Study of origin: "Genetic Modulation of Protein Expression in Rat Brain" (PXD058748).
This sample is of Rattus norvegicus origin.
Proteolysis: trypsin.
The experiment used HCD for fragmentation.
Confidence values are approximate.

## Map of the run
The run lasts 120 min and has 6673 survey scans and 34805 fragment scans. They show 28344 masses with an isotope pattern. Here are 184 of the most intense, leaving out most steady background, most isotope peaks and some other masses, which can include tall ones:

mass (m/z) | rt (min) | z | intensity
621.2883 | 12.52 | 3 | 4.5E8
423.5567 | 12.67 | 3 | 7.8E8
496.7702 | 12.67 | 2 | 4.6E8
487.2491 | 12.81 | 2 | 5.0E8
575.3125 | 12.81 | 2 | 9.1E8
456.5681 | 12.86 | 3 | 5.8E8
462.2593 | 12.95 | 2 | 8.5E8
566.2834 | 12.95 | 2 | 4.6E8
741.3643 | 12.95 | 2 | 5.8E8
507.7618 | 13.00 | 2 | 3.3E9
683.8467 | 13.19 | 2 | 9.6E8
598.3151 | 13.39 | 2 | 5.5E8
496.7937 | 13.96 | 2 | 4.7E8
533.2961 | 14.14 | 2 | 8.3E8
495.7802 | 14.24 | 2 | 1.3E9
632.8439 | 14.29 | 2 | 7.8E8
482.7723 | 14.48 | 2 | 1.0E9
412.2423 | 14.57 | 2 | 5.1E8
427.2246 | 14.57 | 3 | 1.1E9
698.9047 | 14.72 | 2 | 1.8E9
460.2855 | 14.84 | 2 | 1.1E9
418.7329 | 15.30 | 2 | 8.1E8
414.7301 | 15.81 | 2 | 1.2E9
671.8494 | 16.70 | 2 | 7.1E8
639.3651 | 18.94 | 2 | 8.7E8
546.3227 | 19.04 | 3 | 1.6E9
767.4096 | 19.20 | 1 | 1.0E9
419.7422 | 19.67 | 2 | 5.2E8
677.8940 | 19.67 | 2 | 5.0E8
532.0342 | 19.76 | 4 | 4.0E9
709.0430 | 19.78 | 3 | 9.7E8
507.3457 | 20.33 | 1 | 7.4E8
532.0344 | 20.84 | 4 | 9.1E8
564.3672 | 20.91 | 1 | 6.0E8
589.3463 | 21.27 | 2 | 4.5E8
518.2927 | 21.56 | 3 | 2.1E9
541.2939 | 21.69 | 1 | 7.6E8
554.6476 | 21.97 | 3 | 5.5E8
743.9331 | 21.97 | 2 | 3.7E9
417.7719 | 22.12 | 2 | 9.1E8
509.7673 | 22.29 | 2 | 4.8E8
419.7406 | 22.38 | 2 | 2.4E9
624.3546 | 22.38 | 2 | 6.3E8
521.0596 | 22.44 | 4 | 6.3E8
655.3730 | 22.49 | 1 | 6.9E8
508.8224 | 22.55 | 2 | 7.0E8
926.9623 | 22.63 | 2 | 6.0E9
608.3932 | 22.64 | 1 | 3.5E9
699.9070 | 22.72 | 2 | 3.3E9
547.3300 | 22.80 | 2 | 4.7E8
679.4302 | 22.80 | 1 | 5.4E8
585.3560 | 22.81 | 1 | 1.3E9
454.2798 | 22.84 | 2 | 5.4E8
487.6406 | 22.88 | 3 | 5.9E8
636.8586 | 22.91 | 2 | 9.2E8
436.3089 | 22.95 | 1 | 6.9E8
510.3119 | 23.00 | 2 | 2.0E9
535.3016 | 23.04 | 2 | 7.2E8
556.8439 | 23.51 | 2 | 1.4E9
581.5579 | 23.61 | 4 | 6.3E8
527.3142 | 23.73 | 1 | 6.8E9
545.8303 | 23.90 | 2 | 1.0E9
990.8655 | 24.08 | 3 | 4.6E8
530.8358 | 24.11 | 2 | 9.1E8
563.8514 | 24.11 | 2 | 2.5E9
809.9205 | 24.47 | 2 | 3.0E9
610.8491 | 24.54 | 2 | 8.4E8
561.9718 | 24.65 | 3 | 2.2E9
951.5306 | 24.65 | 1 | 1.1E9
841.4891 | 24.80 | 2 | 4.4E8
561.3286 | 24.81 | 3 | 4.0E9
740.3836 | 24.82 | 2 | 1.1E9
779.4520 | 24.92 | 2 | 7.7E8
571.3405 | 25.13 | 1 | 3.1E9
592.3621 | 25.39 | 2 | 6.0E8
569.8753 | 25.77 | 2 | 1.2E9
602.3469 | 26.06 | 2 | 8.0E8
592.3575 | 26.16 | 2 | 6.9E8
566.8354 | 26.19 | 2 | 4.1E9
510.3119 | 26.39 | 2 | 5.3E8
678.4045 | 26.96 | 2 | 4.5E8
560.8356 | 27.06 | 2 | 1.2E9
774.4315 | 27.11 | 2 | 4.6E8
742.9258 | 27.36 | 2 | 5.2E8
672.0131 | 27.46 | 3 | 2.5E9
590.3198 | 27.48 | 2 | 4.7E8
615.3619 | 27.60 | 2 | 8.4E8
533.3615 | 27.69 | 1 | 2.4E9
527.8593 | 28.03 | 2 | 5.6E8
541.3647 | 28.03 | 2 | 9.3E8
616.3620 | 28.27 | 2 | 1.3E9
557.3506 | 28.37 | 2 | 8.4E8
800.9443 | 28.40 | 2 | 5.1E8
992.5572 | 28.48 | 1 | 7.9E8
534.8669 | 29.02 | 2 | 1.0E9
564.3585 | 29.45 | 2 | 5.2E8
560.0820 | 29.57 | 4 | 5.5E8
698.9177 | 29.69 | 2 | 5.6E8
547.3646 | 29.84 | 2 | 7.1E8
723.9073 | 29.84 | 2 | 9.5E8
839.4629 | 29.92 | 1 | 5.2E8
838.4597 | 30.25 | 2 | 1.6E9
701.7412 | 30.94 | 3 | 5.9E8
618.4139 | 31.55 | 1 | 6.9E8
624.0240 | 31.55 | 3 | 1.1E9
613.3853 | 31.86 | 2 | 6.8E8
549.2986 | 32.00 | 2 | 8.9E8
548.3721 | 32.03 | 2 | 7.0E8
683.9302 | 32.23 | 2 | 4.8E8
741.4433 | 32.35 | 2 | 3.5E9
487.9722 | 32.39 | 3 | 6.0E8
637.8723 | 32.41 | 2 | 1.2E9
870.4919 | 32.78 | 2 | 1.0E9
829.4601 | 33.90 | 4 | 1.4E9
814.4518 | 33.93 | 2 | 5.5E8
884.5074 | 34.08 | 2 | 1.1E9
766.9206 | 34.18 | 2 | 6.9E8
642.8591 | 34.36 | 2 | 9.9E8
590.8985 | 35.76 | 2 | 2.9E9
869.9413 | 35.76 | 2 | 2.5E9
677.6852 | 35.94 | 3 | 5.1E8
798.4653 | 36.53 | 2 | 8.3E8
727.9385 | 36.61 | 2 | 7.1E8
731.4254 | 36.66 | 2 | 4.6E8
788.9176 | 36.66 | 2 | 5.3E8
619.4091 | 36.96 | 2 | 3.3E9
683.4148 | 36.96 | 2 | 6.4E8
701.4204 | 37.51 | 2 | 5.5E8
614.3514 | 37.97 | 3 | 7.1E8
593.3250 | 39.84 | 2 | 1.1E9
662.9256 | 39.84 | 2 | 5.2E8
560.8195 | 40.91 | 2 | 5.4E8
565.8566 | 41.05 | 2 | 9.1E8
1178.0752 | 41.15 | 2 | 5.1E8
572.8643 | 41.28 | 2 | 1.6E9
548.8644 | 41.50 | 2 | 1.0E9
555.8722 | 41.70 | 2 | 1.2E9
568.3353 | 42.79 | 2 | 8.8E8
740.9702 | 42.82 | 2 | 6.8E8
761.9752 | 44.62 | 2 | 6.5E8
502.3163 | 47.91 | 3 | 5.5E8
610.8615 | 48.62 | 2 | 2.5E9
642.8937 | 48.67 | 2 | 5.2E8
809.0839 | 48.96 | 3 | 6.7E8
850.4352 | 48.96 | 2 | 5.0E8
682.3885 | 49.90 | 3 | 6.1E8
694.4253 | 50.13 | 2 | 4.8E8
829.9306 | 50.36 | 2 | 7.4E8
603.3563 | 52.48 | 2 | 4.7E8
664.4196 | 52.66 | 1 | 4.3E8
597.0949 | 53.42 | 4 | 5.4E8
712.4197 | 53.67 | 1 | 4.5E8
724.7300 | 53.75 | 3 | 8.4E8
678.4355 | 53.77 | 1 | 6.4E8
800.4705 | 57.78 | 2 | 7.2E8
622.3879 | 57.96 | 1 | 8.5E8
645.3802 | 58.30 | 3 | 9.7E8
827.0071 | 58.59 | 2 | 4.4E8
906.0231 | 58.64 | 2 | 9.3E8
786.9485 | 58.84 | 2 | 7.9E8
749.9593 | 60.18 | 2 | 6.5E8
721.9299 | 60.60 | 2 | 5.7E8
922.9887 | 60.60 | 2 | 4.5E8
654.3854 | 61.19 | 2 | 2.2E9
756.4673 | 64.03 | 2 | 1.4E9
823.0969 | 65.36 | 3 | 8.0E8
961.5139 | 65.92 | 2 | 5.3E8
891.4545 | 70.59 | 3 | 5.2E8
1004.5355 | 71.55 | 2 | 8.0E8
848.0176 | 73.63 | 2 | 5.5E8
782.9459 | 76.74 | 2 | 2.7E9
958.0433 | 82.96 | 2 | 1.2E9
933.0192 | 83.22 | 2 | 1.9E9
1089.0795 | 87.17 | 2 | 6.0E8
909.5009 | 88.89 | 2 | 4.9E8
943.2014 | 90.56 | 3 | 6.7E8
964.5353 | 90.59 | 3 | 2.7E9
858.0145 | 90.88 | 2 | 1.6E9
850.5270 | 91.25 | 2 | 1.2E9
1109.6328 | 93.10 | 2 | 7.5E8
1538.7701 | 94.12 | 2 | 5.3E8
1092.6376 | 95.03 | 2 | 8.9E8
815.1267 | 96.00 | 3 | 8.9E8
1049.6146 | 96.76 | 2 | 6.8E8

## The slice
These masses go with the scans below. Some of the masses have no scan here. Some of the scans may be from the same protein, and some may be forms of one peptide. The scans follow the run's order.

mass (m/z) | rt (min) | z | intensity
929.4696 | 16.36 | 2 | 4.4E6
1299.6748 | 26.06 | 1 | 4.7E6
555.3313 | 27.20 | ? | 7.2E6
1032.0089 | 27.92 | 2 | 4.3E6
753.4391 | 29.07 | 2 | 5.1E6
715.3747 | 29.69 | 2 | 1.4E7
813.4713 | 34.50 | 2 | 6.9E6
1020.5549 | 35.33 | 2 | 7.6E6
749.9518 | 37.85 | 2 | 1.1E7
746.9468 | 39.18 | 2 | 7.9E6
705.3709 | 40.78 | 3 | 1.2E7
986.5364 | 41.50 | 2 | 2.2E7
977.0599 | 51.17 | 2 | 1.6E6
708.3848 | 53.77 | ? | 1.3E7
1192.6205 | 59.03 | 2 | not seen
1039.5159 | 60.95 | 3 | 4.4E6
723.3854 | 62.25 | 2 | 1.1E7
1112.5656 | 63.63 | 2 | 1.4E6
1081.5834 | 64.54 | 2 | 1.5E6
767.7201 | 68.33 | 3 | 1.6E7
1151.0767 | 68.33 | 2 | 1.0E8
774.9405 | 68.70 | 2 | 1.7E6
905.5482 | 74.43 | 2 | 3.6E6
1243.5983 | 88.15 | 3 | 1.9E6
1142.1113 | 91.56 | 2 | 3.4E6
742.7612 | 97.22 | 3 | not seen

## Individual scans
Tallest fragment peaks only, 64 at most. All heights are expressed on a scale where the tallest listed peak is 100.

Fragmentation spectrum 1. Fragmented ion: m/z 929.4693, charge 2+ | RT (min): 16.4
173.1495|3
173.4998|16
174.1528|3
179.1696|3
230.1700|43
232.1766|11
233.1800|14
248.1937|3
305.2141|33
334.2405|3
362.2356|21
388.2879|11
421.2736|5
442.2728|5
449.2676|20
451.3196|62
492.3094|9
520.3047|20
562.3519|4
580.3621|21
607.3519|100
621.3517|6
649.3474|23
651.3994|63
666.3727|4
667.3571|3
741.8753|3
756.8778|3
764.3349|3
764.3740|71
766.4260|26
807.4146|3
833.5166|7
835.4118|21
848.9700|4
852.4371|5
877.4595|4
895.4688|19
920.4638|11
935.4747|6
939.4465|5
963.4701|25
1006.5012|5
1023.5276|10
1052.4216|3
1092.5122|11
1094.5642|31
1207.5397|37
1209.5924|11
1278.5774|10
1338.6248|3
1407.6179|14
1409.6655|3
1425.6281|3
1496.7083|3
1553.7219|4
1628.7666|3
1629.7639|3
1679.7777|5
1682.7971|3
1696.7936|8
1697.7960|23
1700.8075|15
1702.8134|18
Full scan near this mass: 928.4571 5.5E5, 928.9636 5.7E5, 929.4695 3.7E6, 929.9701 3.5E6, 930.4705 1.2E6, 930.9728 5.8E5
Matched peaks: 451.32 (y1 +K(+304.21)); 580.36 (y2 +E); 651.40 (y3 +A); 766.43 (y4 +D); 895.47 (y5 +E); 1023.53 (y6 +Q); 1094.56 (y7 +A); 1209.59 (y8 +D); 1338.62 (y9 +E); 1409.67 (y10 +A); 1496.71 (y11 +S); 362.24 (b1 +(+304.21)-G); 449.27 (b2 +S); 520.30 (b3 +A); 649.35 (b4 +E); 764.37 (b5 +D); 835.41 (b6 +A); 963.47 (b7 +Q); 1092.51 (b8 +E); 1207.54 (b9 +D); 1278.58 (b10 +A); 1407.62 (b11 +E); 562.35 (y2-H2O); 877.46 (y5-H2O); 1006.50 (y6-NH3); 334.24 (a1); 421.27 (a2); 492.31 (a3); 621.35 (a4); 807.41 (a6); 935.47 (a7); 920.46 (p-H2O²⁺); 305.21 (intact tag)
Peptide call: (+304.21)-GSAEDAQEDAEK(+304.21) (99%)
Protein: C-type lectin domain containing 16A (Clec16a, A0A8I5ZW56)

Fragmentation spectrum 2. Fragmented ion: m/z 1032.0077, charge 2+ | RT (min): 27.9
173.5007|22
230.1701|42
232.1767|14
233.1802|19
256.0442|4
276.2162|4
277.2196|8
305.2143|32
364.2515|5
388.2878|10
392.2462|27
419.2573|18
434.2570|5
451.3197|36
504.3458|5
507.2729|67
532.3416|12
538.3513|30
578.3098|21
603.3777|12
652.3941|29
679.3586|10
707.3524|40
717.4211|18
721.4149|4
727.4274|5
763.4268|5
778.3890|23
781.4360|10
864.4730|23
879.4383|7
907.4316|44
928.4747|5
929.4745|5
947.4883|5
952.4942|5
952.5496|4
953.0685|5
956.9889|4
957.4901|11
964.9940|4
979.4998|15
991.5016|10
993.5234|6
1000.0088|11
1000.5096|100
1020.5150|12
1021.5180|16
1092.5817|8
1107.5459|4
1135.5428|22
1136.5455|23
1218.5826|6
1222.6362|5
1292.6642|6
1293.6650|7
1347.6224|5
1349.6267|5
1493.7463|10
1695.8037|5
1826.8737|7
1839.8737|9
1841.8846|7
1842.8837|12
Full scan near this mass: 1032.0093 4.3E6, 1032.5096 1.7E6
Matched peaks: 451.32 (y1 +K(+304.21)); 538.35 (y2 +S); 652.39 (y3 +N); 781.44 (y4 +E); 928.47 (y5 +M(+15.99)); 392.25 (b1 +(+304.21)-S); 507.27 (b2 +D); 578.31 (b3 +A); 707.35 (b4 +E); 778.39 (b5 +A); 907.43 (b6 +E); 1020.52 (b7 +I); 1135.54 (b8 +D); 763.43 (y4-H2O); 864.47 (y5-CH4SO); 979.50 (y6-CH4SO); 1092.58 (y7-CH4SO); 1292.66 (y9-CH4SO); 1218.58 (b9-CH4SO); 1347.62 (b10-CH4SO); 364.25 (a1); 679.36 (a4); 879.44 (a6); 1107.55 (a8); 1000.01 (p-CH4SO²⁺); 305.21 (intact tag); 929.47 (y5 13C); 1136.55 (b8 13C); 1293.67 (y9-CH4SO 13C)
Peptide call: (+304.21)-SDAEAEIDM(+15.99)ENSK(+304.21) (99%)
Protein: Talin 2 (Tln2, D3ZA84)

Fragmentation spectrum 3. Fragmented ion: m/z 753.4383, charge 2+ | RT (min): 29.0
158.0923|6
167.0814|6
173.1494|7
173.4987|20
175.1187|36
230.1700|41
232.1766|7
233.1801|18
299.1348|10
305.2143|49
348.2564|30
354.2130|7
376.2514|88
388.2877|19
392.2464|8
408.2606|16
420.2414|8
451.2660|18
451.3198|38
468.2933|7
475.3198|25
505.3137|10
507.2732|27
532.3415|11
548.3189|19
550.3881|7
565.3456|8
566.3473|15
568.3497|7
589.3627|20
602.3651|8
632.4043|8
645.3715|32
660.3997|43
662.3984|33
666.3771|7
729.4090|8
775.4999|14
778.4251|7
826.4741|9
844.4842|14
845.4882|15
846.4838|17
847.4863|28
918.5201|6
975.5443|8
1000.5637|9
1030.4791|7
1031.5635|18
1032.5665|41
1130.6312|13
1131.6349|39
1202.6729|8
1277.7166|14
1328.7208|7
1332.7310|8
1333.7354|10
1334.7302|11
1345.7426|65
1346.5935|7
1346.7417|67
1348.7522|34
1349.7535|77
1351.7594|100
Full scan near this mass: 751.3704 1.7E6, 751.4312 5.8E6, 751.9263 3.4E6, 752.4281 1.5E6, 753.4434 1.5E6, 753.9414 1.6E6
Matched peaks: 175.12 (y1 +R); 468.29 (y4 +PPV); 565.35 (y5 +P); 662.40 (y6 +P); 846.48 (y8 +PS); 1031.56 (y11 +GGA); 1130.63 (y12 +V); 376.25 (b1 +(+304.21)-A); 475.32 (b2 +V); 532.34 (b3 +G); 589.36 (b4 +G); 660.40 (b5 +A); 844.48 (b7 +PS); 158.09 (y1-NH3); 354.21 (y3-NH3); 451.27 (y4-NH3); 548.32 (y5-NH3); 645.37 (y6-NH3); 826.47 (b7-H2O); 348.26 (a1); 632.40 (a5); 305.21 (intact tag); 845.49 (b7 13C)
Peptide call: (+304.21)-AVGGAPSPPPPVR (99%)
Protein: TBC1 domain family, member 10b (Predicted) (Tbc1d10b, A6I9M3)

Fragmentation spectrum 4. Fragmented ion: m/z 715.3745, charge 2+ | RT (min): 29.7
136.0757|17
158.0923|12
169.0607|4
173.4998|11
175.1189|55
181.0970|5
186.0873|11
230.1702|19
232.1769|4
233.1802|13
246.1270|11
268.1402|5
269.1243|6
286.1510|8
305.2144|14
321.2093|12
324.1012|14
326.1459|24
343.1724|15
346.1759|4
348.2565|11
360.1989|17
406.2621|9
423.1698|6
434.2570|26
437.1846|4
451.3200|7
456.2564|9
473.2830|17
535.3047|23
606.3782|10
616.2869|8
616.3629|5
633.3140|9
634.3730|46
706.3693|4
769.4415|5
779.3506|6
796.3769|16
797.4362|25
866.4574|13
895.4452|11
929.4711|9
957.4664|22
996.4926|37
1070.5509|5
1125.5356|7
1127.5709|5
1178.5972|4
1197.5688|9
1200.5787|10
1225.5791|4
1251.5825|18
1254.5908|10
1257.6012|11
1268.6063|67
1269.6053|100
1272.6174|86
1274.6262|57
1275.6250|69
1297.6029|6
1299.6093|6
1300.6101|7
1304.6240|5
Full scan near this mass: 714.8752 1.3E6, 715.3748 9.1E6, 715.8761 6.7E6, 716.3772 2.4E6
Matched peaks: 175.12 (y1 +R); 360.20 (y3 +GQ); 473.28 (y4 +I); 633.31 (y5 +C(+57.02)); 796.38 (y6 +Y); 895.45 (y7 +V); 996.49 (y8 +T); 434.26 (b1 +(+304.21)-E); 535.30 (b2 +T); 634.37 (b3 +V); 797.44 (b4 +Y); 957.47 (b5 +C(+57.02)); 1070.55 (b6 +I); 1127.57 (b7 +G); 158.09 (y1-NH3); 286.15 (y2-NH3); 343.17 (y3-NH3); 456.26 (y4-NH3); 616.29 (y5-NH3); 779.35 (y6-NH3); 616.36 (b3-H2O); 406.26 (a1); 606.38 (a3); 769.44 (a4); 929.47 (a5); 706.37 (p-H2O²⁺); 423.17 (VYC(+57.02) internal); 437.18 (YC(+57.02)I internal); 136.08 (imm. Y); 305.21 (intact tag)
Peptide call: (+304.21)-ETVYC(+57.02)IGQR (99%)
Protein: Cytoplasmic protein (Nck1, A0A9K3Y859)

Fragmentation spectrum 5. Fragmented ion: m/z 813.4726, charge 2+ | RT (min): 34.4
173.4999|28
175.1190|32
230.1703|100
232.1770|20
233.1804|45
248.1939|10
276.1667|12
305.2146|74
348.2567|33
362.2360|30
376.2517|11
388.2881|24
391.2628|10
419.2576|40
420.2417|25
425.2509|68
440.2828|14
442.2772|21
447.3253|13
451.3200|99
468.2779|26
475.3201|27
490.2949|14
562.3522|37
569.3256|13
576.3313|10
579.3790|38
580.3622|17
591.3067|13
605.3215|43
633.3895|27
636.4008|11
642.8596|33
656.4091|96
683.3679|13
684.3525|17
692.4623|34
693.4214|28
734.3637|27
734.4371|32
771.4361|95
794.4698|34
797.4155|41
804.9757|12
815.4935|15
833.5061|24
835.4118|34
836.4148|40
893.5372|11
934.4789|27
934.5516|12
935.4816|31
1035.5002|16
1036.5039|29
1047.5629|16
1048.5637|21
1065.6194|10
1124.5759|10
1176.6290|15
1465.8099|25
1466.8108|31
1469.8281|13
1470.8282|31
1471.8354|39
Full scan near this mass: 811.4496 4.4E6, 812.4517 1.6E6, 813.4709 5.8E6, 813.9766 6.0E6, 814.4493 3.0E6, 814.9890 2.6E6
Matched peaks: 451.32 (y1 +K(+304.21)); 579.38 (y2 +Q); 692.46 (y3 +L); 419.26 (b1 +(+304.21)-N); 490.29 (b2 +A); 605.32 (b3 +D); 734.36 (b4 +E); 835.41 (b5 +T); 934.48 (b6 +V); 1047.56 (b7 +L); 562.35 (y2-NH3); 391.26 (a1); 305.21 (intact tag); 935.48 (b6 13C)
Peptide call: (+304.21)-NADETVLQK(+304.21) (99%)
Protein: Dedicator of cytokinesis 7 (Dock7, A0A8I6ACL2)

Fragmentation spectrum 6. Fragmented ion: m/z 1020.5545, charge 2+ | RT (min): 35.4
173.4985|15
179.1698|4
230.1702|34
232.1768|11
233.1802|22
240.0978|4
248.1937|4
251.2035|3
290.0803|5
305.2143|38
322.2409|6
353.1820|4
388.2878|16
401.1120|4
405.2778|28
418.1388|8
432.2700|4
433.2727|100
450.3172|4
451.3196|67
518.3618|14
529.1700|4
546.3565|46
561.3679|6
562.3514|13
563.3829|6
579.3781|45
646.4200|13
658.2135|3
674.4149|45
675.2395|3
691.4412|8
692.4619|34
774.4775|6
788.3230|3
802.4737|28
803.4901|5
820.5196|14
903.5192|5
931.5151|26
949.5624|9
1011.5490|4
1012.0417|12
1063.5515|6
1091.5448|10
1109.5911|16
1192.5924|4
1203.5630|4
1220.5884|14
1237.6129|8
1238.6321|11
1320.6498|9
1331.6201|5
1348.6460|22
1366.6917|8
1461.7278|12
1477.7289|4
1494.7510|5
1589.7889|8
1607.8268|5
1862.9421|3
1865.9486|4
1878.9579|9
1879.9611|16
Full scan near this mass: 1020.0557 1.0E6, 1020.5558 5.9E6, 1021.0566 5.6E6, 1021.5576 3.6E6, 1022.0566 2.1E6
Matched peaks: 451.32 (y1 +K(+304.21)); 579.38 (y2 +Q); 692.46 (y3 +L); 820.52 (y4 +Q); 949.56 (y5 +E); 1109.59 (y6 +C(+57.02)); 1238.63 (y7 +E); 1366.69 (y8 +Q); 1494.75 (y9 +Q); 1607.83 (y10 +L); 433.27 (b1 +(+304.21)-Q); 546.36 (b2 +L); 674.41 (b3 +Q); 802.47 (b4 +Q); 931.52 (b5 +E); 1091.54 (b6 +C(+57.02)); 1220.59 (b7 +E); 1348.65 (b8 +Q); 1461.73 (b9 +L); 1589.79 (b10 +Q); 561.37 (y2-H2O); 562.35 (y2-NH3); 803.49 (y4-NH3); 1477.73 (y9-NH3); 1203.56 (b7-NH3); 1331.62 (b8-NH3); 405.28 (a1); 518.36 (a2); 646.42 (a3); 774.48 (a4); 903.52 (a5); 1063.55 (a6); 1192.59 (a7); 1320.65 (a8); 1011.55 (p-H2O²⁺); 1012.04 (p-NH3²⁺); 290.08 (EC(+57.02) internal); 418.14 (QEC(+57.02) internal); 305.21 (intact tag)
Peptide call: (+304.21)-QLQQEC(+57.02)EQLQK(+304.21) (99%)
Protein: Serine/threonine-protein kinase SIK3 (Sik3, M0RD40)

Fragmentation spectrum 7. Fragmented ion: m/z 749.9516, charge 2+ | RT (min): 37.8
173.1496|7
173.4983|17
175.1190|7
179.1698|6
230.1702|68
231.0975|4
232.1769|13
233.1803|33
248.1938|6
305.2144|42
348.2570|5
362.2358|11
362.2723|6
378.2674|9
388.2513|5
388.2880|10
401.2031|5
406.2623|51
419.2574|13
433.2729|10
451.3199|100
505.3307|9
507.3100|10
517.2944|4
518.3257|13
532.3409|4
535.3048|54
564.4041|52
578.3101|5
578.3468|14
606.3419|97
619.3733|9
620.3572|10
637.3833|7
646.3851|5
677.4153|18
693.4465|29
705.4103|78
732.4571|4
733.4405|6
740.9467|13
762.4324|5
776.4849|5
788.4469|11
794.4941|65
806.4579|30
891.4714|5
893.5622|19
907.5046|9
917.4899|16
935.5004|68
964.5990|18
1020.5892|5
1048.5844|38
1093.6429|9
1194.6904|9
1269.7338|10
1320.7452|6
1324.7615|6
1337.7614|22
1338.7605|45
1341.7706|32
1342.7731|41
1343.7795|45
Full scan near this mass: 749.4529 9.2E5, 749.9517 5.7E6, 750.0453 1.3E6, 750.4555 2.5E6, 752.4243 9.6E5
Matched peaks: 451.32 (y1 +K(+304.21)); 564.40 (y2 +I); 693.45 (y3 +E); 794.49 (y4 +T); 893.56 (y5 +V); 964.60 (y6 +A); 1093.64 (y7 +E); 406.26 (b1 +(+304.21)-T); 535.30 (b2 +E); 606.34 (b3 +A); 705.41 (b4 +V); 806.46 (b5 +T); 935.50 (b6 +E); 1048.58 (b7 +I); 776.48 (y4-H2O); 517.29 (b2-H2O); 788.45 (b5-H2O); 917.49 (b6-H2O); 378.27 (a1); 507.31 (a2); 578.35 (a3); 677.42 (a4); 907.50 (a6); 1020.59 (a7); 740.95 (p-H2O²⁺); 231.10 (TE internal); 401.20 (EAVT internal); 305.21 (intact tag)
Peptide call: (+304.21)-TEAVTEIK(+304.21) (99%)
Protein: Nucleolar RNA helicase 2 (Ddx21, Q3B8Q1)

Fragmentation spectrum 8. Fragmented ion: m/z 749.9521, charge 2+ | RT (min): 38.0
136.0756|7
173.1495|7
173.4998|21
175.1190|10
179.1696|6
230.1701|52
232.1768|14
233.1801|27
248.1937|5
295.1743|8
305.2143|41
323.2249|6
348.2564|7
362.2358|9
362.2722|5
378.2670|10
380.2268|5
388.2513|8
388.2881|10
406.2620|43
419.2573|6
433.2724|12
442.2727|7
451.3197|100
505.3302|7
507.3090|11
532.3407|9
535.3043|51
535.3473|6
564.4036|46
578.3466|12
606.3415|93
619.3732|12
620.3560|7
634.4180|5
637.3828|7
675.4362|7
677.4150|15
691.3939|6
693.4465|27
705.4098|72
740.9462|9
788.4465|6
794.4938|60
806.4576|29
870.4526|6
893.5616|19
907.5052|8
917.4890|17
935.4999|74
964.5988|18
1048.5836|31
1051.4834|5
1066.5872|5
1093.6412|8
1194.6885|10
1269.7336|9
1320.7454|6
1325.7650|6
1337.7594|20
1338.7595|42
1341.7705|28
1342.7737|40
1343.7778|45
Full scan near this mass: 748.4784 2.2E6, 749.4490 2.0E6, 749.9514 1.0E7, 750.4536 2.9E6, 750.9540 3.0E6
The same precursor as scan 7 and at about the same time. The peaks in common include scan 7's b7, y1, y2, y3, y4, y5, y6 and y7.
Matched peaks: 451.32 (y1 +K(+304.21)); 564.40 (y2 +I); 693.45 (y3 +E); 794.49 (y4 +T); 893.56 (y5 +V); 964.60 (y6 +A); 1093.64 (y7 +E); 406.26 (b1 +(+304.21)-T); 535.30 (b2 +E); 606.34 (b3 +A); 705.41 (b4 +V); 806.46 (b5 +T); 935.50 (b6 +E); 1048.58 (b7 +I); 675.44 (y3-H2O); 788.45 (b5-H2O); 917.49 (b6-H2O); 378.27 (a1); 507.31 (a2); 578.35 (a3); 677.42 (a4); 907.51 (a6); 740.95 (p-H2O²⁺); 305.21 (intact tag)
Peptide call: (+304.21)-TEAVTEIK(+304.21) (99%)
Protein: Nucleolar RNA helicase 2 (Ddx21, Q3B8Q1)

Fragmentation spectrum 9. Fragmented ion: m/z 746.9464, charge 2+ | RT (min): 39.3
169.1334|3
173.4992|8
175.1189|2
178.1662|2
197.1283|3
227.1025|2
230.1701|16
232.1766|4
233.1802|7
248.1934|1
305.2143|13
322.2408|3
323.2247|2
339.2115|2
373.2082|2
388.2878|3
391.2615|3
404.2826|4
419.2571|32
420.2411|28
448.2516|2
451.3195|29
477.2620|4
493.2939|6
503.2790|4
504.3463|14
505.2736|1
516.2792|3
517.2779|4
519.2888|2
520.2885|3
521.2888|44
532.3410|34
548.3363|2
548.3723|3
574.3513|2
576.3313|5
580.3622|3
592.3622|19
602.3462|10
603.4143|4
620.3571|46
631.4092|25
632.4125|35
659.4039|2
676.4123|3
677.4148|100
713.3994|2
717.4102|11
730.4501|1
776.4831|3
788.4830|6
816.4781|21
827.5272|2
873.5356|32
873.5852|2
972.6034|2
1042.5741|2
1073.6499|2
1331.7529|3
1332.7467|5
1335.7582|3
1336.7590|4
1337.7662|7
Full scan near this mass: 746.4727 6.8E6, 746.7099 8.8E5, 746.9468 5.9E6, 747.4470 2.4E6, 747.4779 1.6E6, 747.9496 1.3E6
Matched peaks: 451.32 (y1 +K(+304.21)); 580.36 (y2 +E); 677.41 (y3 +P); 776.48 (y4 +V); 873.54 (y5 +P); 972.60 (y6 +V); 1073.65 (y7 +T); 420.24 (b1 +(+304.21)-D); 521.29 (b2 +T); 620.36 (b3 +V); 717.41 (b4 +P); 816.48 (b5 +V); 1042.57 (b7 +PE); 659.40 (y3-H2O); 503.28 (b2-H2O); 602.35 (b3-H2O); 493.29 (a2); 592.36 (a3); 788.48 (a5); 169.13 (VP-CO internal); 197.13 (VP internal); 227.10 (PE internal); 305.21 (intact tag)
Peptide call: (+304.21)-DTVPVPEK(+304.21) (99%)
Protein: Protein CMSS1 (Cmss1, Q5FVR6)

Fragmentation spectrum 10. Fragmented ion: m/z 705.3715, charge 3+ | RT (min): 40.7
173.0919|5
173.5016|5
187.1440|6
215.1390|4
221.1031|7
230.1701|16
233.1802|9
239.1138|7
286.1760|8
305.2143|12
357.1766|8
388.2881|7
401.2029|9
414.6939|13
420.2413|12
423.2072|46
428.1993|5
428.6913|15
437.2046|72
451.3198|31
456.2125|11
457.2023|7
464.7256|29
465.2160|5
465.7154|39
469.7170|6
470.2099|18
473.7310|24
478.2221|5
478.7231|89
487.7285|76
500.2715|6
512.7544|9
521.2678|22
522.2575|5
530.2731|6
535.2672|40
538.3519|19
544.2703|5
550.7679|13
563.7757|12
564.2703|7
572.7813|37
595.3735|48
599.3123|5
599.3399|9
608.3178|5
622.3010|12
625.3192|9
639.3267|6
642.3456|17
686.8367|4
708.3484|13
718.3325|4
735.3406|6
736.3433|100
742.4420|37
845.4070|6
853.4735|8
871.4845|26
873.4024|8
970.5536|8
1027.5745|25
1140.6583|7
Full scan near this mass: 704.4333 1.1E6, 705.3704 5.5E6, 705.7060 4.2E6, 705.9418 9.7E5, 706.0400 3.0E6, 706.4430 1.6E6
Matched peaks: 451.32 (y1 +K(+304.21)); 538.35 (y2 +S); 595.37 (y3 +G); 742.44 (y4 +F); 871.48 (y5 +E); 970.55 (y6 +V); 1027.57 (y7 +G); 1140.66 (y8 +I); 420.24 (b1 +(+304.21)-D); 535.27 (b2 +D); 622.30 (b3 +S); 736.34 (b4 +N); 873.40 (b5 +H); 437.20 (b5²⁺); 487.73 (b6²⁺ +T); 544.27 (b7²⁺ +I); 572.78 (b8²⁺ +G); 686.84 (b10²⁺ +VE); 853.47 (y5-H2O); 718.33 (b4-H2O); 428.20 (b5-H2O²⁺); 428.69 (b5-NH3²⁺); 478.72 (b6-H2O²⁺); 563.78 (b8-H2O²⁺); 564.27 (b8-NH3²⁺); 708.35 (a4); 845.41 (a5); 187.14 (TI-CO internal); 215.14 (TI internal); 221.10 (HT-H2O internal); 239.11 (HT internal); 305.21 (intact tag)
Peptide call: (+304.21)-DDSNHTIGVEFGSK(+304.21) (99%)
Protein: Ras-related protein Rab-4A (Rab4a, P05714)

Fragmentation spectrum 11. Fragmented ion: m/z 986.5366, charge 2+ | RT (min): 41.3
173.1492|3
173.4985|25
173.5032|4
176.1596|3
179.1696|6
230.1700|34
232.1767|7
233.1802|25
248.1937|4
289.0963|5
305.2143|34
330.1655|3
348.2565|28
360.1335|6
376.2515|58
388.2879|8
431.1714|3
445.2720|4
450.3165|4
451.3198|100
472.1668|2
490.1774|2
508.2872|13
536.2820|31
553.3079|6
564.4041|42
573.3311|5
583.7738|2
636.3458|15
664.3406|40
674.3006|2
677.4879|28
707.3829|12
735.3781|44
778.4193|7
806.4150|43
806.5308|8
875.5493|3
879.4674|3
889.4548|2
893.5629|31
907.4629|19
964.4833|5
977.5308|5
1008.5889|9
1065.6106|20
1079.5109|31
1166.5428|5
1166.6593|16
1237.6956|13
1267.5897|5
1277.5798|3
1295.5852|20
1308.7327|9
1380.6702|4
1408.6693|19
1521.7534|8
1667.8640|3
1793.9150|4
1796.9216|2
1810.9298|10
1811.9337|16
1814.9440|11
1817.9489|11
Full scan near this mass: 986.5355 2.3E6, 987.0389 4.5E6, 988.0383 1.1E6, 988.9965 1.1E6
Matched peaks: 451.32 (y1 +K(+304.21)); 564.40 (y2 +L); 677.49 (y3 +L); 806.53 (y4 +E); 893.56 (y5 +S); 1008.59 (y6 +D); 1065.61 (y7 +G); 1166.66 (y8 +T); 1237.70 (y9 +A); 1308.73 (y10 +A); 376.25 (b1 +(+304.21)-A); 536.28 (b2 +C(+57.02)); 664.34 (b3 +Q); 735.38 (b4 +A); 806.42 (b5 +A); 907.46 (b6 +T); 964.48 (b7 +G); 1079.51 (b8 +D); 1166.54 (b9 +S); 1295.59 (b10 +E); 1408.67 (b11 +L); 1521.75 (b12 +L); 875.55 (y5-H2O); 889.45 (b6-H2O); 1277.58 (b10-H2O); 348.26 (a1); 508.29 (a2); 636.35 (a3); 707.38 (a4); 778.42 (a5); 879.47 (a6); 1267.59 (a10); 1380.67 (a11); 977.53 (p-H2O²⁺); 289.10 (C(+57.02)Q internal); 330.17 (SEL internal); 360.13 (C(+57.02)QA internal); 431.17 (C(+57.02)QAA internal); 305.21 (intact tag)
Peptide call: (+304.21)-AC(+57.02)QAATGDSELLK(+304.21) (99%)
Protein: Talin 2 (Tln2, D3ZA84)

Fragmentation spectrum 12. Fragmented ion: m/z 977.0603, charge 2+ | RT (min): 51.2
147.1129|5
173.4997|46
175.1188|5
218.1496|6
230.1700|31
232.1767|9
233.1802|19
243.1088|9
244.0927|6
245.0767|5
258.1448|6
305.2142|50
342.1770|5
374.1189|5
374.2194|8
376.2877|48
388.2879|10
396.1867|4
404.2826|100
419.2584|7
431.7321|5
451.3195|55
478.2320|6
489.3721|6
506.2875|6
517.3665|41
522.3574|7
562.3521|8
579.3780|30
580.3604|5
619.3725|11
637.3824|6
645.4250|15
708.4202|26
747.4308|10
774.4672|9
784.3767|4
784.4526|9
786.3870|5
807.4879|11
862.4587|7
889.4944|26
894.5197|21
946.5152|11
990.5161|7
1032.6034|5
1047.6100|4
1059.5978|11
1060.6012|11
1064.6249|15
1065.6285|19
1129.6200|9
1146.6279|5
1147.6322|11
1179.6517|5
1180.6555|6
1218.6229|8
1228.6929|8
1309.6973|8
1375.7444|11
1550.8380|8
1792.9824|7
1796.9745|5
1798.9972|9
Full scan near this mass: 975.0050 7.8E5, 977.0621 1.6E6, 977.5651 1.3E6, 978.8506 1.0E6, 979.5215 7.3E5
Matched peaks: 451.32 (y1 +K(+304.21)); 579.38 (y2 +Q); 708.42 (y3 +E); 807.49 (y4 +V); 894.52 (y5 +S); 1064.62 (y7 +GL); 1179.65 (y8 +D); 404.28 (b1 +(+304.21)-V); 517.37 (b2 +I); 645.43 (b3 +Q); 774.47 (b4 +E); 889.49 (b5 +D); 946.52 (b6 +G); 1059.60 (b7 +L); 1146.63 (b8 +S); 562.35 (y2-NH3); 376.29 (a1); 489.37 (a2); 245.08 (ED internal); 258.14 (GLS internal); 305.21 (intact tag); 1060.60 (b7 13C); 1065.63 (y7 13C); 1180.66 (y8 13C)
Peptide call: (+304.21)-VIQEDGLSVEQK(+304.21) (99%)
Protein: Dynein axonemal assembly factor 9 (Dnaaf9, A0ABK0LQG3)

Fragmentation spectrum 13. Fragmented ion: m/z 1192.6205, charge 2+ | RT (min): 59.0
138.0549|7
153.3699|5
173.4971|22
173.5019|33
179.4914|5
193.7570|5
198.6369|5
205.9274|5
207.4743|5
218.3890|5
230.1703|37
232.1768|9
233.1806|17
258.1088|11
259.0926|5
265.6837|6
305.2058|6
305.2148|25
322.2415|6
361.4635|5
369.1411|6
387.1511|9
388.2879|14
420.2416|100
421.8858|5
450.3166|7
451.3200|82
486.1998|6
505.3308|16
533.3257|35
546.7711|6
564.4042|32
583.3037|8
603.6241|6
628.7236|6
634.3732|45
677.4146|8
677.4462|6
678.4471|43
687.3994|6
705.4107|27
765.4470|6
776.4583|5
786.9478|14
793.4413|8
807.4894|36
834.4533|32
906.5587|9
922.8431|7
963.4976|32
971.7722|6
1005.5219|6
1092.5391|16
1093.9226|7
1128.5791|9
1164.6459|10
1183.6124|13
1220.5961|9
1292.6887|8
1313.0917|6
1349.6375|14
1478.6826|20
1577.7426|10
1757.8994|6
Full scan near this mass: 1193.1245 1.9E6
Matched peaks: 451.32 (y1 +K(+304.21)); 564.40 (y2 +L); 678.45 (y3 +N); 807.49 (y4 +E); 906.56 (y5 +V); 1164.65 (y7 +EE); 420.24 (b1 +(+304.21)-D); 533.33 (b2 +I); 634.37 (b3 +T); 705.41 (b4 +A); 834.45 (b5 +E); 963.50 (b6 +E); 1092.54 (b7 +E); 1220.60 (b8 +Q); 1349.64 (b9 +E); 1478.68 (b10 +E); 1577.74 (b11 +V); 687.40 (b4-H2O); 505.33 (a2); 677.41 (a4); 1183.61 (p-H2O²⁺); 258.11 (EQ internal); 259.09 (EE internal); 369.14 (EEQ-H2O internal); 387.15 (EEQ internal); 305.21 (intact tag)
Peptide call: (+304.21)-DITAEEEQEEVENLK(+304.21) (99%)
Protein: pantothenate kinase (Pank1, A0A8I5ZUU2)

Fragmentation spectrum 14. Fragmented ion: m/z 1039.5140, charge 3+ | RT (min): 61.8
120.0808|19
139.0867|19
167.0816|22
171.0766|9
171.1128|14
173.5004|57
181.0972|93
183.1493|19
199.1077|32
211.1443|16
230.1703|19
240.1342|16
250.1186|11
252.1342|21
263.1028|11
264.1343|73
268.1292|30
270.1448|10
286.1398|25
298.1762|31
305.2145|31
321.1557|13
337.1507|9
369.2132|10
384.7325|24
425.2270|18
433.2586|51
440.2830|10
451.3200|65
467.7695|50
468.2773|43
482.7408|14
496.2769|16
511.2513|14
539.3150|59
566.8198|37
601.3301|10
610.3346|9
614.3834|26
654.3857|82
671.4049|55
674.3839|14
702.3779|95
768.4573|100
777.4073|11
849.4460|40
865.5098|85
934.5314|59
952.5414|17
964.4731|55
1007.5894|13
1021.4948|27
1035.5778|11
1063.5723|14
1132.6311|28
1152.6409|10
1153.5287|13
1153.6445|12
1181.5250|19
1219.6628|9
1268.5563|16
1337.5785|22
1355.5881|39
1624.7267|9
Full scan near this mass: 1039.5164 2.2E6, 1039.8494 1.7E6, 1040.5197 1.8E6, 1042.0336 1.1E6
Matched peaks: 451.32 (y1 +K(+304.21)); 614.38 (y2 +Y); 671.40 (y3 +G); 768.46 (y4 +P); 384.73 (y4²⁺); 865.51 (y5 +P); 433.26 (y5²⁺); 952.54 (y6 +S); 468.28 (b1 +(+304.21)-Y); 539.32 (b2 +A); 702.38 (b3 +Y); 849.45 (b4 +F); 934.53 (y6-H2O); 467.77 (y6-H2O²⁺); 1035.58 (y7-CH4SO); 1132.63 (y8-CH4SO); 1219.66 (y9-CH4SO); 1337.58 (b9-NH3); 440.28 (a1); 674.38 (a3); 171.11 (PT-CO internal); 181.10 (PT-H2O internal); 183.15 (PL-CO internal); 199.11 (PT internal); 211.14 (PL internal); 252.13 (PPG internal); 268.13 (SPT-H2O internal); 270.14 (PTA internal); 286.14 (SPT internal); 298.18 (PLS internal); 369.21 (APLS internal); 120.08 (imm. F); 305.21 (intact tag)
Peptide call: (+304.21)-YAYFNGC(+57.02)SSPTAPLSPM(+15.99)SPPGYK(+304.21) (90%)
Protein: Gap junction alpha-1 protein (Gja1, P08050)

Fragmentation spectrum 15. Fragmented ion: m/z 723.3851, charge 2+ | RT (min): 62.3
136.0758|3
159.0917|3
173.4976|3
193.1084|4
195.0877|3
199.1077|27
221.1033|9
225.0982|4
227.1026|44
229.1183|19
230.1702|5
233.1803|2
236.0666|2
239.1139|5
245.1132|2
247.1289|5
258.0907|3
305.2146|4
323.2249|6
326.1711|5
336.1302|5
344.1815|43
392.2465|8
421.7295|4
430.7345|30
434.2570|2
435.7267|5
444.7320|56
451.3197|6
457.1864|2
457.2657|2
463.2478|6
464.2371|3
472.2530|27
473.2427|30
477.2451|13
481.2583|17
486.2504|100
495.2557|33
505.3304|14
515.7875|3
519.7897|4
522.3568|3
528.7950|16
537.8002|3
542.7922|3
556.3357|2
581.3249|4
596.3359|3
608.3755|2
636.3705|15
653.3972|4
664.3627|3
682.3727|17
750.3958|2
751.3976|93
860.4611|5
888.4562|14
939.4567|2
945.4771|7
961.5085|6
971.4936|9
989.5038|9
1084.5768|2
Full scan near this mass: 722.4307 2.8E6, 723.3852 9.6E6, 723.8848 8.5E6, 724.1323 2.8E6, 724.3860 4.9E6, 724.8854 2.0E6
Matched peaks: 247.13 (y2 +EV); 344.18 (y3 +P); 457.27 (y4 +I); 392.25 (b1 +(+304.21)-S); 505.33 (b2 +L); 636.37 (b3 +M); 751.40 (b4 +D); 888.46 (b5 +H); 444.73 (b5²⁺); 989.50 (b6 +T); 495.26 (b6²⁺); 229.12 (y2-H2O); 326.17 (y3-H2O); 435.73 (b5-H2O²⁺); 971.49 (b6-H2O); 486.25 (b6-H2O²⁺); 1084.58 (b7-H2O); 542.79 (b7-H2O²⁺); 608.38 (a3); 860.46 (a5); 961.51 (a6); 199.11 (PE-CO internal); 221.10 (HT-H2O internal); 227.10 (PE internal); 239.11 (HT internal); 305.21 (intact tag)
Peptide call: (+304.21)-SLMDHTIPEV (99%)
Protein: Syntenin-1 (Sdcbp, Q9JI92)

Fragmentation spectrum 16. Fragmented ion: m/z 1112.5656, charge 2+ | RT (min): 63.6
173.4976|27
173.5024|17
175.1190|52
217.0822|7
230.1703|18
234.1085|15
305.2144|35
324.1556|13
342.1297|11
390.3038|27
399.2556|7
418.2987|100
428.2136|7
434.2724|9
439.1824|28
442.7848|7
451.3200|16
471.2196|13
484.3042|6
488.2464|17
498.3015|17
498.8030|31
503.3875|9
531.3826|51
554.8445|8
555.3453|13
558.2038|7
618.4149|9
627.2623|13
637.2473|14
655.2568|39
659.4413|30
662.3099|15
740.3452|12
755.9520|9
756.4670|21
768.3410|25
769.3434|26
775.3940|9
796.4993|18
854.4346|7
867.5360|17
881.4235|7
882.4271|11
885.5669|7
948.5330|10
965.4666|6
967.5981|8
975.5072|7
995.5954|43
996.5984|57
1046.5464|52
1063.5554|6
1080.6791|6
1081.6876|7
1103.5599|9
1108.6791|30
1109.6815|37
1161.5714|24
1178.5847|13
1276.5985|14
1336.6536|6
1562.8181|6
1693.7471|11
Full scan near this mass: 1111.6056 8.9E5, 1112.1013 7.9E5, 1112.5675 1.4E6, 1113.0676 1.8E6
Matched peaks: 175.12 (y1 +R); 488.25 (y4 +PTD); 662.31 (y6 +SS); 775.39 (y7 +L); 975.51 (y9 +SI); 1046.55 (y10 +A); 1161.57 (y11 +D); 1276.60 (y12 +D); 1693.75 (y16); 418.30 (b1 +(+304.21)-L); 531.38 (b2 +L); 618.41 (b3 +S); 948.53 (b6 +SNE); 1063.56 (b7 +D); 1178.58 (b8 +D); 1336.65 (b10 +AS); 1562.82 (b12 +IL); 471.22 (y4-NH3); 390.30 (a1); 503.39 (a2); 1103.56 (p-H2O²⁺); 305.21 (intact tag)
Peptide call: (+304.21)-LLSSNEDDASILSSPTDR (99%)
Protein: Mediator of RNA polymerase II transcription subunit 24 (Med24, Q4V8B3)

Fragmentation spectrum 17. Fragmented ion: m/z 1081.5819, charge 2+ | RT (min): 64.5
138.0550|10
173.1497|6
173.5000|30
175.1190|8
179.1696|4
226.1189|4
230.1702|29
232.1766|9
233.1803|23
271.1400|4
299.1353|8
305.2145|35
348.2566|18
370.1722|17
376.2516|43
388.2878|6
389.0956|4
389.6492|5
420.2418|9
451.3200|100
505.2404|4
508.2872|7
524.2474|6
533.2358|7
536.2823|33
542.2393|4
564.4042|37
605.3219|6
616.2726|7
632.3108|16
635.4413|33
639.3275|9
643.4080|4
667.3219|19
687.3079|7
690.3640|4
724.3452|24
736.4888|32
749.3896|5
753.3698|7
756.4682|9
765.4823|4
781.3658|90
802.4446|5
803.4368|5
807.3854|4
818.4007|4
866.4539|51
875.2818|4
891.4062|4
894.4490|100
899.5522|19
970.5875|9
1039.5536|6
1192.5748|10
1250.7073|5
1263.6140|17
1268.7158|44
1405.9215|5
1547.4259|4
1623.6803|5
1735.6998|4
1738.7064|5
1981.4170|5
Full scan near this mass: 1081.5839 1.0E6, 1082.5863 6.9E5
Matched peaks: 451.32 (y1 +K(+304.21)); 564.40 (y2 +I); 635.44 (y3 +A); 736.49 (y4 +T); 899.55 (y5 +Y); 970.59 (y6 +A); 1268.72 (y9 +PSN); 376.25 (b1 +(+304.21)-A); 536.28 (b2 +C(+57.02)); 667.32 (b3 +M); 724.35 (b4 +G); 781.37 (b5 +G); 894.45 (b6 +L); 1192.57 (b9 +PSN); 1263.61 (b10 +A); 1250.71 (y9-H2O); 348.26 (a1); 508.29 (a2); 639.33 (a3); 753.37 (a5); 866.45 (a6); 299.14 (PSN internal); 370.17 (PSNA internal); 533.24 (PSNAY internal); 305.21 (intact tag)
Peptide call: (+304.21)-AC(+57.02)MGGLPSNAYTAIK(+304.21) (99%)
Protein: Cathepsin F (Ctsf, Q499S6)

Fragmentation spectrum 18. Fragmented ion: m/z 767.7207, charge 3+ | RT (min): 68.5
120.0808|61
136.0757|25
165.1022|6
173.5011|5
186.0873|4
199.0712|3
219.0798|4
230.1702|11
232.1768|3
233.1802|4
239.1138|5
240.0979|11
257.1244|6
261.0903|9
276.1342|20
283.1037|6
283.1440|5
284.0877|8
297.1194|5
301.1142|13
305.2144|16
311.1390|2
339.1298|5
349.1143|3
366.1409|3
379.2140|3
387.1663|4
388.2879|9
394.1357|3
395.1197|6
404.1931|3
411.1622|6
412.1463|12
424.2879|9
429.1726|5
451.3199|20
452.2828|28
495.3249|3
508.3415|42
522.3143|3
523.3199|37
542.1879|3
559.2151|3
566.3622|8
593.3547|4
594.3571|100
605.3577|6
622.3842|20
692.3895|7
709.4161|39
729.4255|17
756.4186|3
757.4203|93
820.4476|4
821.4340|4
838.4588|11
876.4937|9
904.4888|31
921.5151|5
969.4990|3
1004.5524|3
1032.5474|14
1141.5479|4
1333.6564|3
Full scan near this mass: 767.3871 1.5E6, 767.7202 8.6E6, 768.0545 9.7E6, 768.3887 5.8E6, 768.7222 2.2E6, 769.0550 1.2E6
Matched peaks: 451.32 (y1 +K(+304.21)); 508.34 (y2 +G); 622.38 (y3 +N); 709.42 (y4 +S); 838.46 (y5 +E); 969.50 (y6 +M); 1141.55 (y8 +GD); 452.28 (b1 +(+304.21)-F); 523.32 (b2 +A); 594.36 (b3 +A); 757.42 (b4 +Y); 904.49 (b5 +F); 1032.55 (b6 +Q); 605.36 (y3-NH3); 692.39 (y4-NH3); 820.45 (y5-H2O); 821.43 (y5-NH3); 424.29 (a1); 495.32 (a2); 566.36 (a3); 729.43 (a4); 876.49 (a5); 1004.55 (a6); 186.09 (QG internal); 257.12 (QQ internal); 261.09 (ME internal); 276.13 (FQ internal); 283.14 (YF-CO internal); 301.11 (QGD internal); 311.14 (YF internal); 404.19 (FQQ internal); 429.17 (QQGD internal); 120.08 (imm. F); 136.08 (imm. Y); 305.21 (intact tag)
Peptide call: (+304.21)-FAAYFQQGDMESNGK(+304.21) (99%)
Protein: Glucose-6-phosphate isomerase (Gpi, Q6P6V0)

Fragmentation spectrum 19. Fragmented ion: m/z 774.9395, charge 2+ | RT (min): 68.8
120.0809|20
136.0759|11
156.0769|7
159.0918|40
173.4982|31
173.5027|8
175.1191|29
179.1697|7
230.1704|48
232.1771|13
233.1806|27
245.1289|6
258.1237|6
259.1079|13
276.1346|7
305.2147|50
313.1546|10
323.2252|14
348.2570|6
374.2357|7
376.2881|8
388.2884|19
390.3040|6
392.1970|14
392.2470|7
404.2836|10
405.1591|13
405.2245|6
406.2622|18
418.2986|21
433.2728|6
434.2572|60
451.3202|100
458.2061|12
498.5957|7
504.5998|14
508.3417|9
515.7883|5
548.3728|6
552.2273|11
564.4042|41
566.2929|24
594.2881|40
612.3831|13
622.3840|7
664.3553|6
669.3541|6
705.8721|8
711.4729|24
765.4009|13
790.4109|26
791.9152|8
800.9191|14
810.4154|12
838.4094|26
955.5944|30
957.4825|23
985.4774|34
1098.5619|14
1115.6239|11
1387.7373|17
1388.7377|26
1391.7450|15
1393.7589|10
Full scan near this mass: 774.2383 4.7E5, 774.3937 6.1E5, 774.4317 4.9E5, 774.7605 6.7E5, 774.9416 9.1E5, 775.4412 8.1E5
Matched peaks: 451.32 (y1 +K(+304.21)); 564.40 (y2 +I); 711.47 (y3 +F); 955.59 (y5 +PF); 1115.62 (y6 +C(+57.02)); 434.26 (b1 +(+304.21)-E); 594.29 (b2 +C(+57.02)); 838.41 (b4 +PF); 985.48 (b5 +F); 1098.56 (b6 +I); 406.26 (a1); 566.29 (a2); 810.42 (a4); 957.48 (a5); 392.20 (PFF internal); 405.16 (C(+57.02)PF internal); 552.23 (C(+57.02)PFF internal); 120.08 (imm. F); 305.21 (intact tag)
Peptide call: (+304.21)-EC(+57.02)PFFIK(+304.21) (60%) or another sequence or form (40%)
Protein: RP9, pre-mRNA splicing factor (Rp9, A0A8I6A7C2), if the peptide is right

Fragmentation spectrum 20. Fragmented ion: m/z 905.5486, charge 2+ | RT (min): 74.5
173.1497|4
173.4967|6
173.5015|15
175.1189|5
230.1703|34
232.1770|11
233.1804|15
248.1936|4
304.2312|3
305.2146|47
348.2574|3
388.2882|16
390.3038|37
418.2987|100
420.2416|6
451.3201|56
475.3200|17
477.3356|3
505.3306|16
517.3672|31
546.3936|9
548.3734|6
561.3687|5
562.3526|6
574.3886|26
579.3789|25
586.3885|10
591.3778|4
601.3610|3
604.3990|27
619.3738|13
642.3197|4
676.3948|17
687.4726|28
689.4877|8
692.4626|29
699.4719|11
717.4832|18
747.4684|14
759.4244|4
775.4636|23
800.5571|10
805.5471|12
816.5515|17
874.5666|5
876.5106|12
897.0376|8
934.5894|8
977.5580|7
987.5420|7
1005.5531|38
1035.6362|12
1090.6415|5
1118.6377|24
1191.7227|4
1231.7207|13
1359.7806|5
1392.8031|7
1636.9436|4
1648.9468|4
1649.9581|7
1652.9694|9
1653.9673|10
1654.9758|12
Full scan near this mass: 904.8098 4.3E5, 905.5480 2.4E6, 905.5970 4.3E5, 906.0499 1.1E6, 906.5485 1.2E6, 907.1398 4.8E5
Matched peaks: 451.32 (y1 +K(+304.21)); 579.38 (y2 +Q); 692.46 (y3 +L); 805.55 (y4 +I); 934.59 (y5 +E); 1035.64 (y6 +T); 1191.72 (y8 +GV); 1392.80 (y10 +SN); 418.30 (b1 +(+304.21)-L); 505.33 (b2 +S); 619.37 (b3 +N); 676.39 (b4 +G); 775.46 (b5 +V); 876.51 (b6 +T); 1005.55 (b7 +E); 1118.64 (b8 +I); 1231.72 (b9 +L); 1359.78 (b10 +Q); 561.37 (y2-H2O); 562.35 (y2-NH3); 601.36 (b3-H2O); 987.54 (b7-H2O); 390.30 (a1); 477.34 (a2); 591.38 (a3); 747.47 (a5); 977.56 (a7); 1090.64 (a8); 897.04 (p-NH3²⁺); 305.21 (intact tag)
Peptide call: (+304.21)-LSNGVTEILQK(+304.21) (99%)
Protein: Vacuolar protein sorting-associated protein 41 homolog (Vps41, A0A8I5ZWM9)

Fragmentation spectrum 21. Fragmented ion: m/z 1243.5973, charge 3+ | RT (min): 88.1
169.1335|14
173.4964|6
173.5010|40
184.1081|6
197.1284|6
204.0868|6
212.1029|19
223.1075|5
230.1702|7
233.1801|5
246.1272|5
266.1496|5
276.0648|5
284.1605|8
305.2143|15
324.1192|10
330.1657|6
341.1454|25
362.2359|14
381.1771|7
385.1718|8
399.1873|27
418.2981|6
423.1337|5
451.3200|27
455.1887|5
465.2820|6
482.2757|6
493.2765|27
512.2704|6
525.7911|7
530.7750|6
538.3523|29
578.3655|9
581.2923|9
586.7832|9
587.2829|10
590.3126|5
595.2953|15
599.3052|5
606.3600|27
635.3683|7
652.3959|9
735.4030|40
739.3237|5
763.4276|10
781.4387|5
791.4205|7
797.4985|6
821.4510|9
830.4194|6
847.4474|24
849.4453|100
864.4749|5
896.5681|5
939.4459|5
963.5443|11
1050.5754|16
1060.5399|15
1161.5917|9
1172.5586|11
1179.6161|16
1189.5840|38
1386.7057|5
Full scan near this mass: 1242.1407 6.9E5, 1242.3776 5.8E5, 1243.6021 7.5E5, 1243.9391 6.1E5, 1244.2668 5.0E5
Matched peaks: 451.32 (y1 +K(+304.21)); 538.35 (y2 +S); 652.40 (y3 +N); 781.44 (y4 +E); 362.24 (b1 +(+304.21)-G); 493.28 (b2 +M); 606.36 (b3 +L); 735.40 (b4 +E); 849.45 (b5 +N); 1060.54 (b7 +PN); 1189.58 (b8 +E); 635.37 (y3-NH3); 763.43 (y4-H2O); 864.47 (y5-CH4SO); 963.54 (y6-CH4SO); 1050.58 (y7-CH4SO); 1179.62 (y8-CH4SO); 465.28 (a2); 578.37 (a3); 821.45 (a5); 1161.59 (a8); 169.13 (PV-CO internal); 184.11 (NP-CO internal); 197.13 (PV internal); 212.10 (NP internal); 266.15 (PVS-H2O internal); 276.06 (DC(+57.02) internal); 284.16 (PVS internal); 330.17 (IES internal); 341.15 (ENP internal); 399.19 (PVSD internal); 423.13 (FDC(+57.02) internal); 455.19 (ENPN internal); 512.27 (PVSDL internal); 599.31 (PVSDLS internal); 305.21 (intact tag)
Peptide call: (+304.21)-GMLENPNEPVSDLSYFDC(+57.02)IESVM(+15.99)ENSK(+304.21) (90%)
Protein: Talin 2 (Tln2, D3ZA84)

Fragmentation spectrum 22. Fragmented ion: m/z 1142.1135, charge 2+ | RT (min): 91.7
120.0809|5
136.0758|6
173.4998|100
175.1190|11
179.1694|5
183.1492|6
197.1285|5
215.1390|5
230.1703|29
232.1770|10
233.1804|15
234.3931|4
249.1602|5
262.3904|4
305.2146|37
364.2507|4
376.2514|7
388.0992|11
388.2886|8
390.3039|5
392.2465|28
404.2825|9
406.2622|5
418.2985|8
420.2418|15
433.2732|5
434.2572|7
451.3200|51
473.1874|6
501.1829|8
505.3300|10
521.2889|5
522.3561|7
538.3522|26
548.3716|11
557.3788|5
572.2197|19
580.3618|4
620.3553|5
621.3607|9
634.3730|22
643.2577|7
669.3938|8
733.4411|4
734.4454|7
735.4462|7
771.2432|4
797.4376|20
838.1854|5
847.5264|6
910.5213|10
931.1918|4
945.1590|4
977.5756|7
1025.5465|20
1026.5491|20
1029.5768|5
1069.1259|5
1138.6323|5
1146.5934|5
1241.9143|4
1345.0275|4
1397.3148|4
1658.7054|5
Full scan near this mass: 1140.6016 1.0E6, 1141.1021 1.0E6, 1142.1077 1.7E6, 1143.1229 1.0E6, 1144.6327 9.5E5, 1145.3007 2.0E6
Matched peaks: 451.32 (y1 +K(+304.21)); 538.35 (y2 +S); 669.39 (y3 +M); 392.25 (b1 +(+304.21)-S); 505.33 (b2 +L); 634.37 (b3 +E); 797.44 (b4 +Y); 910.52 (b5 +L); 1025.55 (b6 +D); 1138.63 (b7 +L); 364.25 (a1); 120.08 (imm. F); 136.08 (imm. Y); 305.21 (intact tag); 1026.55 (b6 13C)
Peptide call: (+304.21)-SLEYLDLSFNQMSK(+304.21) (99%)
Protein: Lumican (Lum, P51886)

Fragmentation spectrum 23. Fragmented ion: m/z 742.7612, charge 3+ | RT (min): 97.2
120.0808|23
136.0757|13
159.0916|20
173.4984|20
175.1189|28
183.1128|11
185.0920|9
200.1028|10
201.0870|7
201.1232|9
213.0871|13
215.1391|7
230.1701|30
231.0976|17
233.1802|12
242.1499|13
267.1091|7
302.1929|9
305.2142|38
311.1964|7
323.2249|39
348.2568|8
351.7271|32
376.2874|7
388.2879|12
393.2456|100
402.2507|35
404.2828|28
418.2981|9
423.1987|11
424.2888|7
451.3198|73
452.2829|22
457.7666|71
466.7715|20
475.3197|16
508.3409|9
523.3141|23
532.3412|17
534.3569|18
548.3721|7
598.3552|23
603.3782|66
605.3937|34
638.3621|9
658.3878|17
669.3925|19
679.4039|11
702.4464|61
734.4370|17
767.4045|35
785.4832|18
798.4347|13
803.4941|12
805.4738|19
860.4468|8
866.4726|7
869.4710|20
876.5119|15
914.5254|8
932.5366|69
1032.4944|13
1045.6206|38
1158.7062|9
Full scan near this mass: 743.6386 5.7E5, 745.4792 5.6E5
Matched peaks: 451.32 (y1 +K(+304.21)); 598.36 (y2 +M(+15.99)); 669.39 (y3 +A); 798.43 (y4 +E); 869.47 (y5 +A); 404.28 (b1 +(+304.21)-V); 475.32 (b2 +A); 532.34 (b3 +G); 603.38 (b4 +A); 702.45 (b5 +V); 803.49 (b6 +T); 932.54 (b7 +E); 1045.62 (b8 +L); 1158.71 (b9 +I); 534.36 (y2-CH4SO); 605.39 (y3-CH4SO); 734.44 (y4-CH4SO); 805.47 (y5-CH4SO); 876.51 (y6-CH4SO); 785.48 (b6-H2O); 914.53 (b7-H2O); 376.29 (a1); 200.10 (AGA internal); 305.21 (intact tag)
Peptide call: (+304.21)-VAGAVTELIQAAEAM(+15.99)K(+304.21) (99%)
Protein: Talin 2 (Tln2, D3ZA84)

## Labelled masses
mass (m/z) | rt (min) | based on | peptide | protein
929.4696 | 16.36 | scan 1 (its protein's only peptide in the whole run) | (+304.21)-GSAEDAQEDAEK(+304.21) | Clec16a (rests on one peptide)
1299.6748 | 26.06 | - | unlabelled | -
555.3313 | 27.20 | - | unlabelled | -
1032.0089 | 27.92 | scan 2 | (+304.21)-SDAEAEIDM(+15.99)ENSK(+304.21) | Tln2
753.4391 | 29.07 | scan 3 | (+304.21)-AVGGAPSPPPPVR | Tbc1d10b
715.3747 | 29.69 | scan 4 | (+304.21)-ETVYC(+57.02)IGQR | Nck1
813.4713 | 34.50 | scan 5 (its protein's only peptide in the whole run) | (+304.21)-NADETVLQK(+304.21) | Dock7 (rests on one peptide)
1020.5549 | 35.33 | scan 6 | (+304.21)-QLQQEC(+57.02)EQLQK(+304.21) | Sik3
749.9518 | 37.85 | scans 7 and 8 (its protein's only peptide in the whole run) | (+304.21)-TEAVTEIK(+304.21) | Ddx21 (rests on one peptide)
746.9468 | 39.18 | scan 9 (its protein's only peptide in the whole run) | (+304.21)-DTVPVPEK(+304.21) | Cmss1 (rests on one peptide)
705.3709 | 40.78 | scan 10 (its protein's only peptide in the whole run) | (+304.21)-DDSNHTIGVEFGSK(+304.21) | Rab4a (rests on one peptide)
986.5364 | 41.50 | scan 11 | (+304.21)-AC(+57.02)QAATGDSELLK(+304.21) | Tln2
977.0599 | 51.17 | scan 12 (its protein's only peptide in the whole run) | (+304.21)-VIQEDGLSVEQK(+304.21) | Dnaaf9 (rests on one peptide)
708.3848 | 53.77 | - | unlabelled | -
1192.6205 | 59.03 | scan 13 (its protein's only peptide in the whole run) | (+304.21)-DITAEEEQEEVENLK(+304.21) | Pank1 (rests on one peptide)
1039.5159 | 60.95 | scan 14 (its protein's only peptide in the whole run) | (+304.21)-YAYFNGC(+57.02)SSPTAPLSPM(+15.99)SPPGYK(+304.21) | Gja1 (rests on one peptide)
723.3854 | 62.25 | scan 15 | (+304.21)-SLMDHTIPEV | Sdcbp
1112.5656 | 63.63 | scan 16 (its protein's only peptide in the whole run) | (+304.21)-LLSSNEDDASILSSPTDR | Med24 (rests on one peptide)
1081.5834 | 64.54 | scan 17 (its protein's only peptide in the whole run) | (+304.21)-AC(+57.02)MGGLPSNAYTAIK(+304.21) | Ctsf (rests on one peptide)
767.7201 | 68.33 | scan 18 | (+304.21)-FAAYFQQGDMESNGK(+304.21) | Gpi
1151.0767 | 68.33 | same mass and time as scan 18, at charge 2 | (+304.21)-FAAYFQQGDMESNGK(+304.21) | Gpi
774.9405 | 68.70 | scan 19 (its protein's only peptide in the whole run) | (+304.21)-EC(+57.02)PFFIK(+304.21) (uncertain) | Rp9, if the peptide is right (rests on one peptide)
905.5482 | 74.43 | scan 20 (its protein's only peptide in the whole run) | (+304.21)-LSNGVTEILQK(+304.21) | Vps41 (rests on one peptide)
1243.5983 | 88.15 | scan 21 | (+304.21)-GMLENPNEPVSDLSYFDC(+57.02)IESVM(+15.99)ENSK(+304.21) | Tln2
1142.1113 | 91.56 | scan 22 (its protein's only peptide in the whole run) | (+304.21)-SLEYLDLSFNQMSK(+304.21) | Lum (rests on one peptide)
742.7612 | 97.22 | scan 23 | (+304.21)-VAGAVTELIQAAEAM(+15.99)K(+304.21) | Tln2

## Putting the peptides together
- Scans 2, 11, 21 and 23: 4 peptides of Talin 2 (Tln2, D3ZA84). These scans cover residues 758-770, 847-859, 1379-1405 and 2279-2294 of its 2559 residues.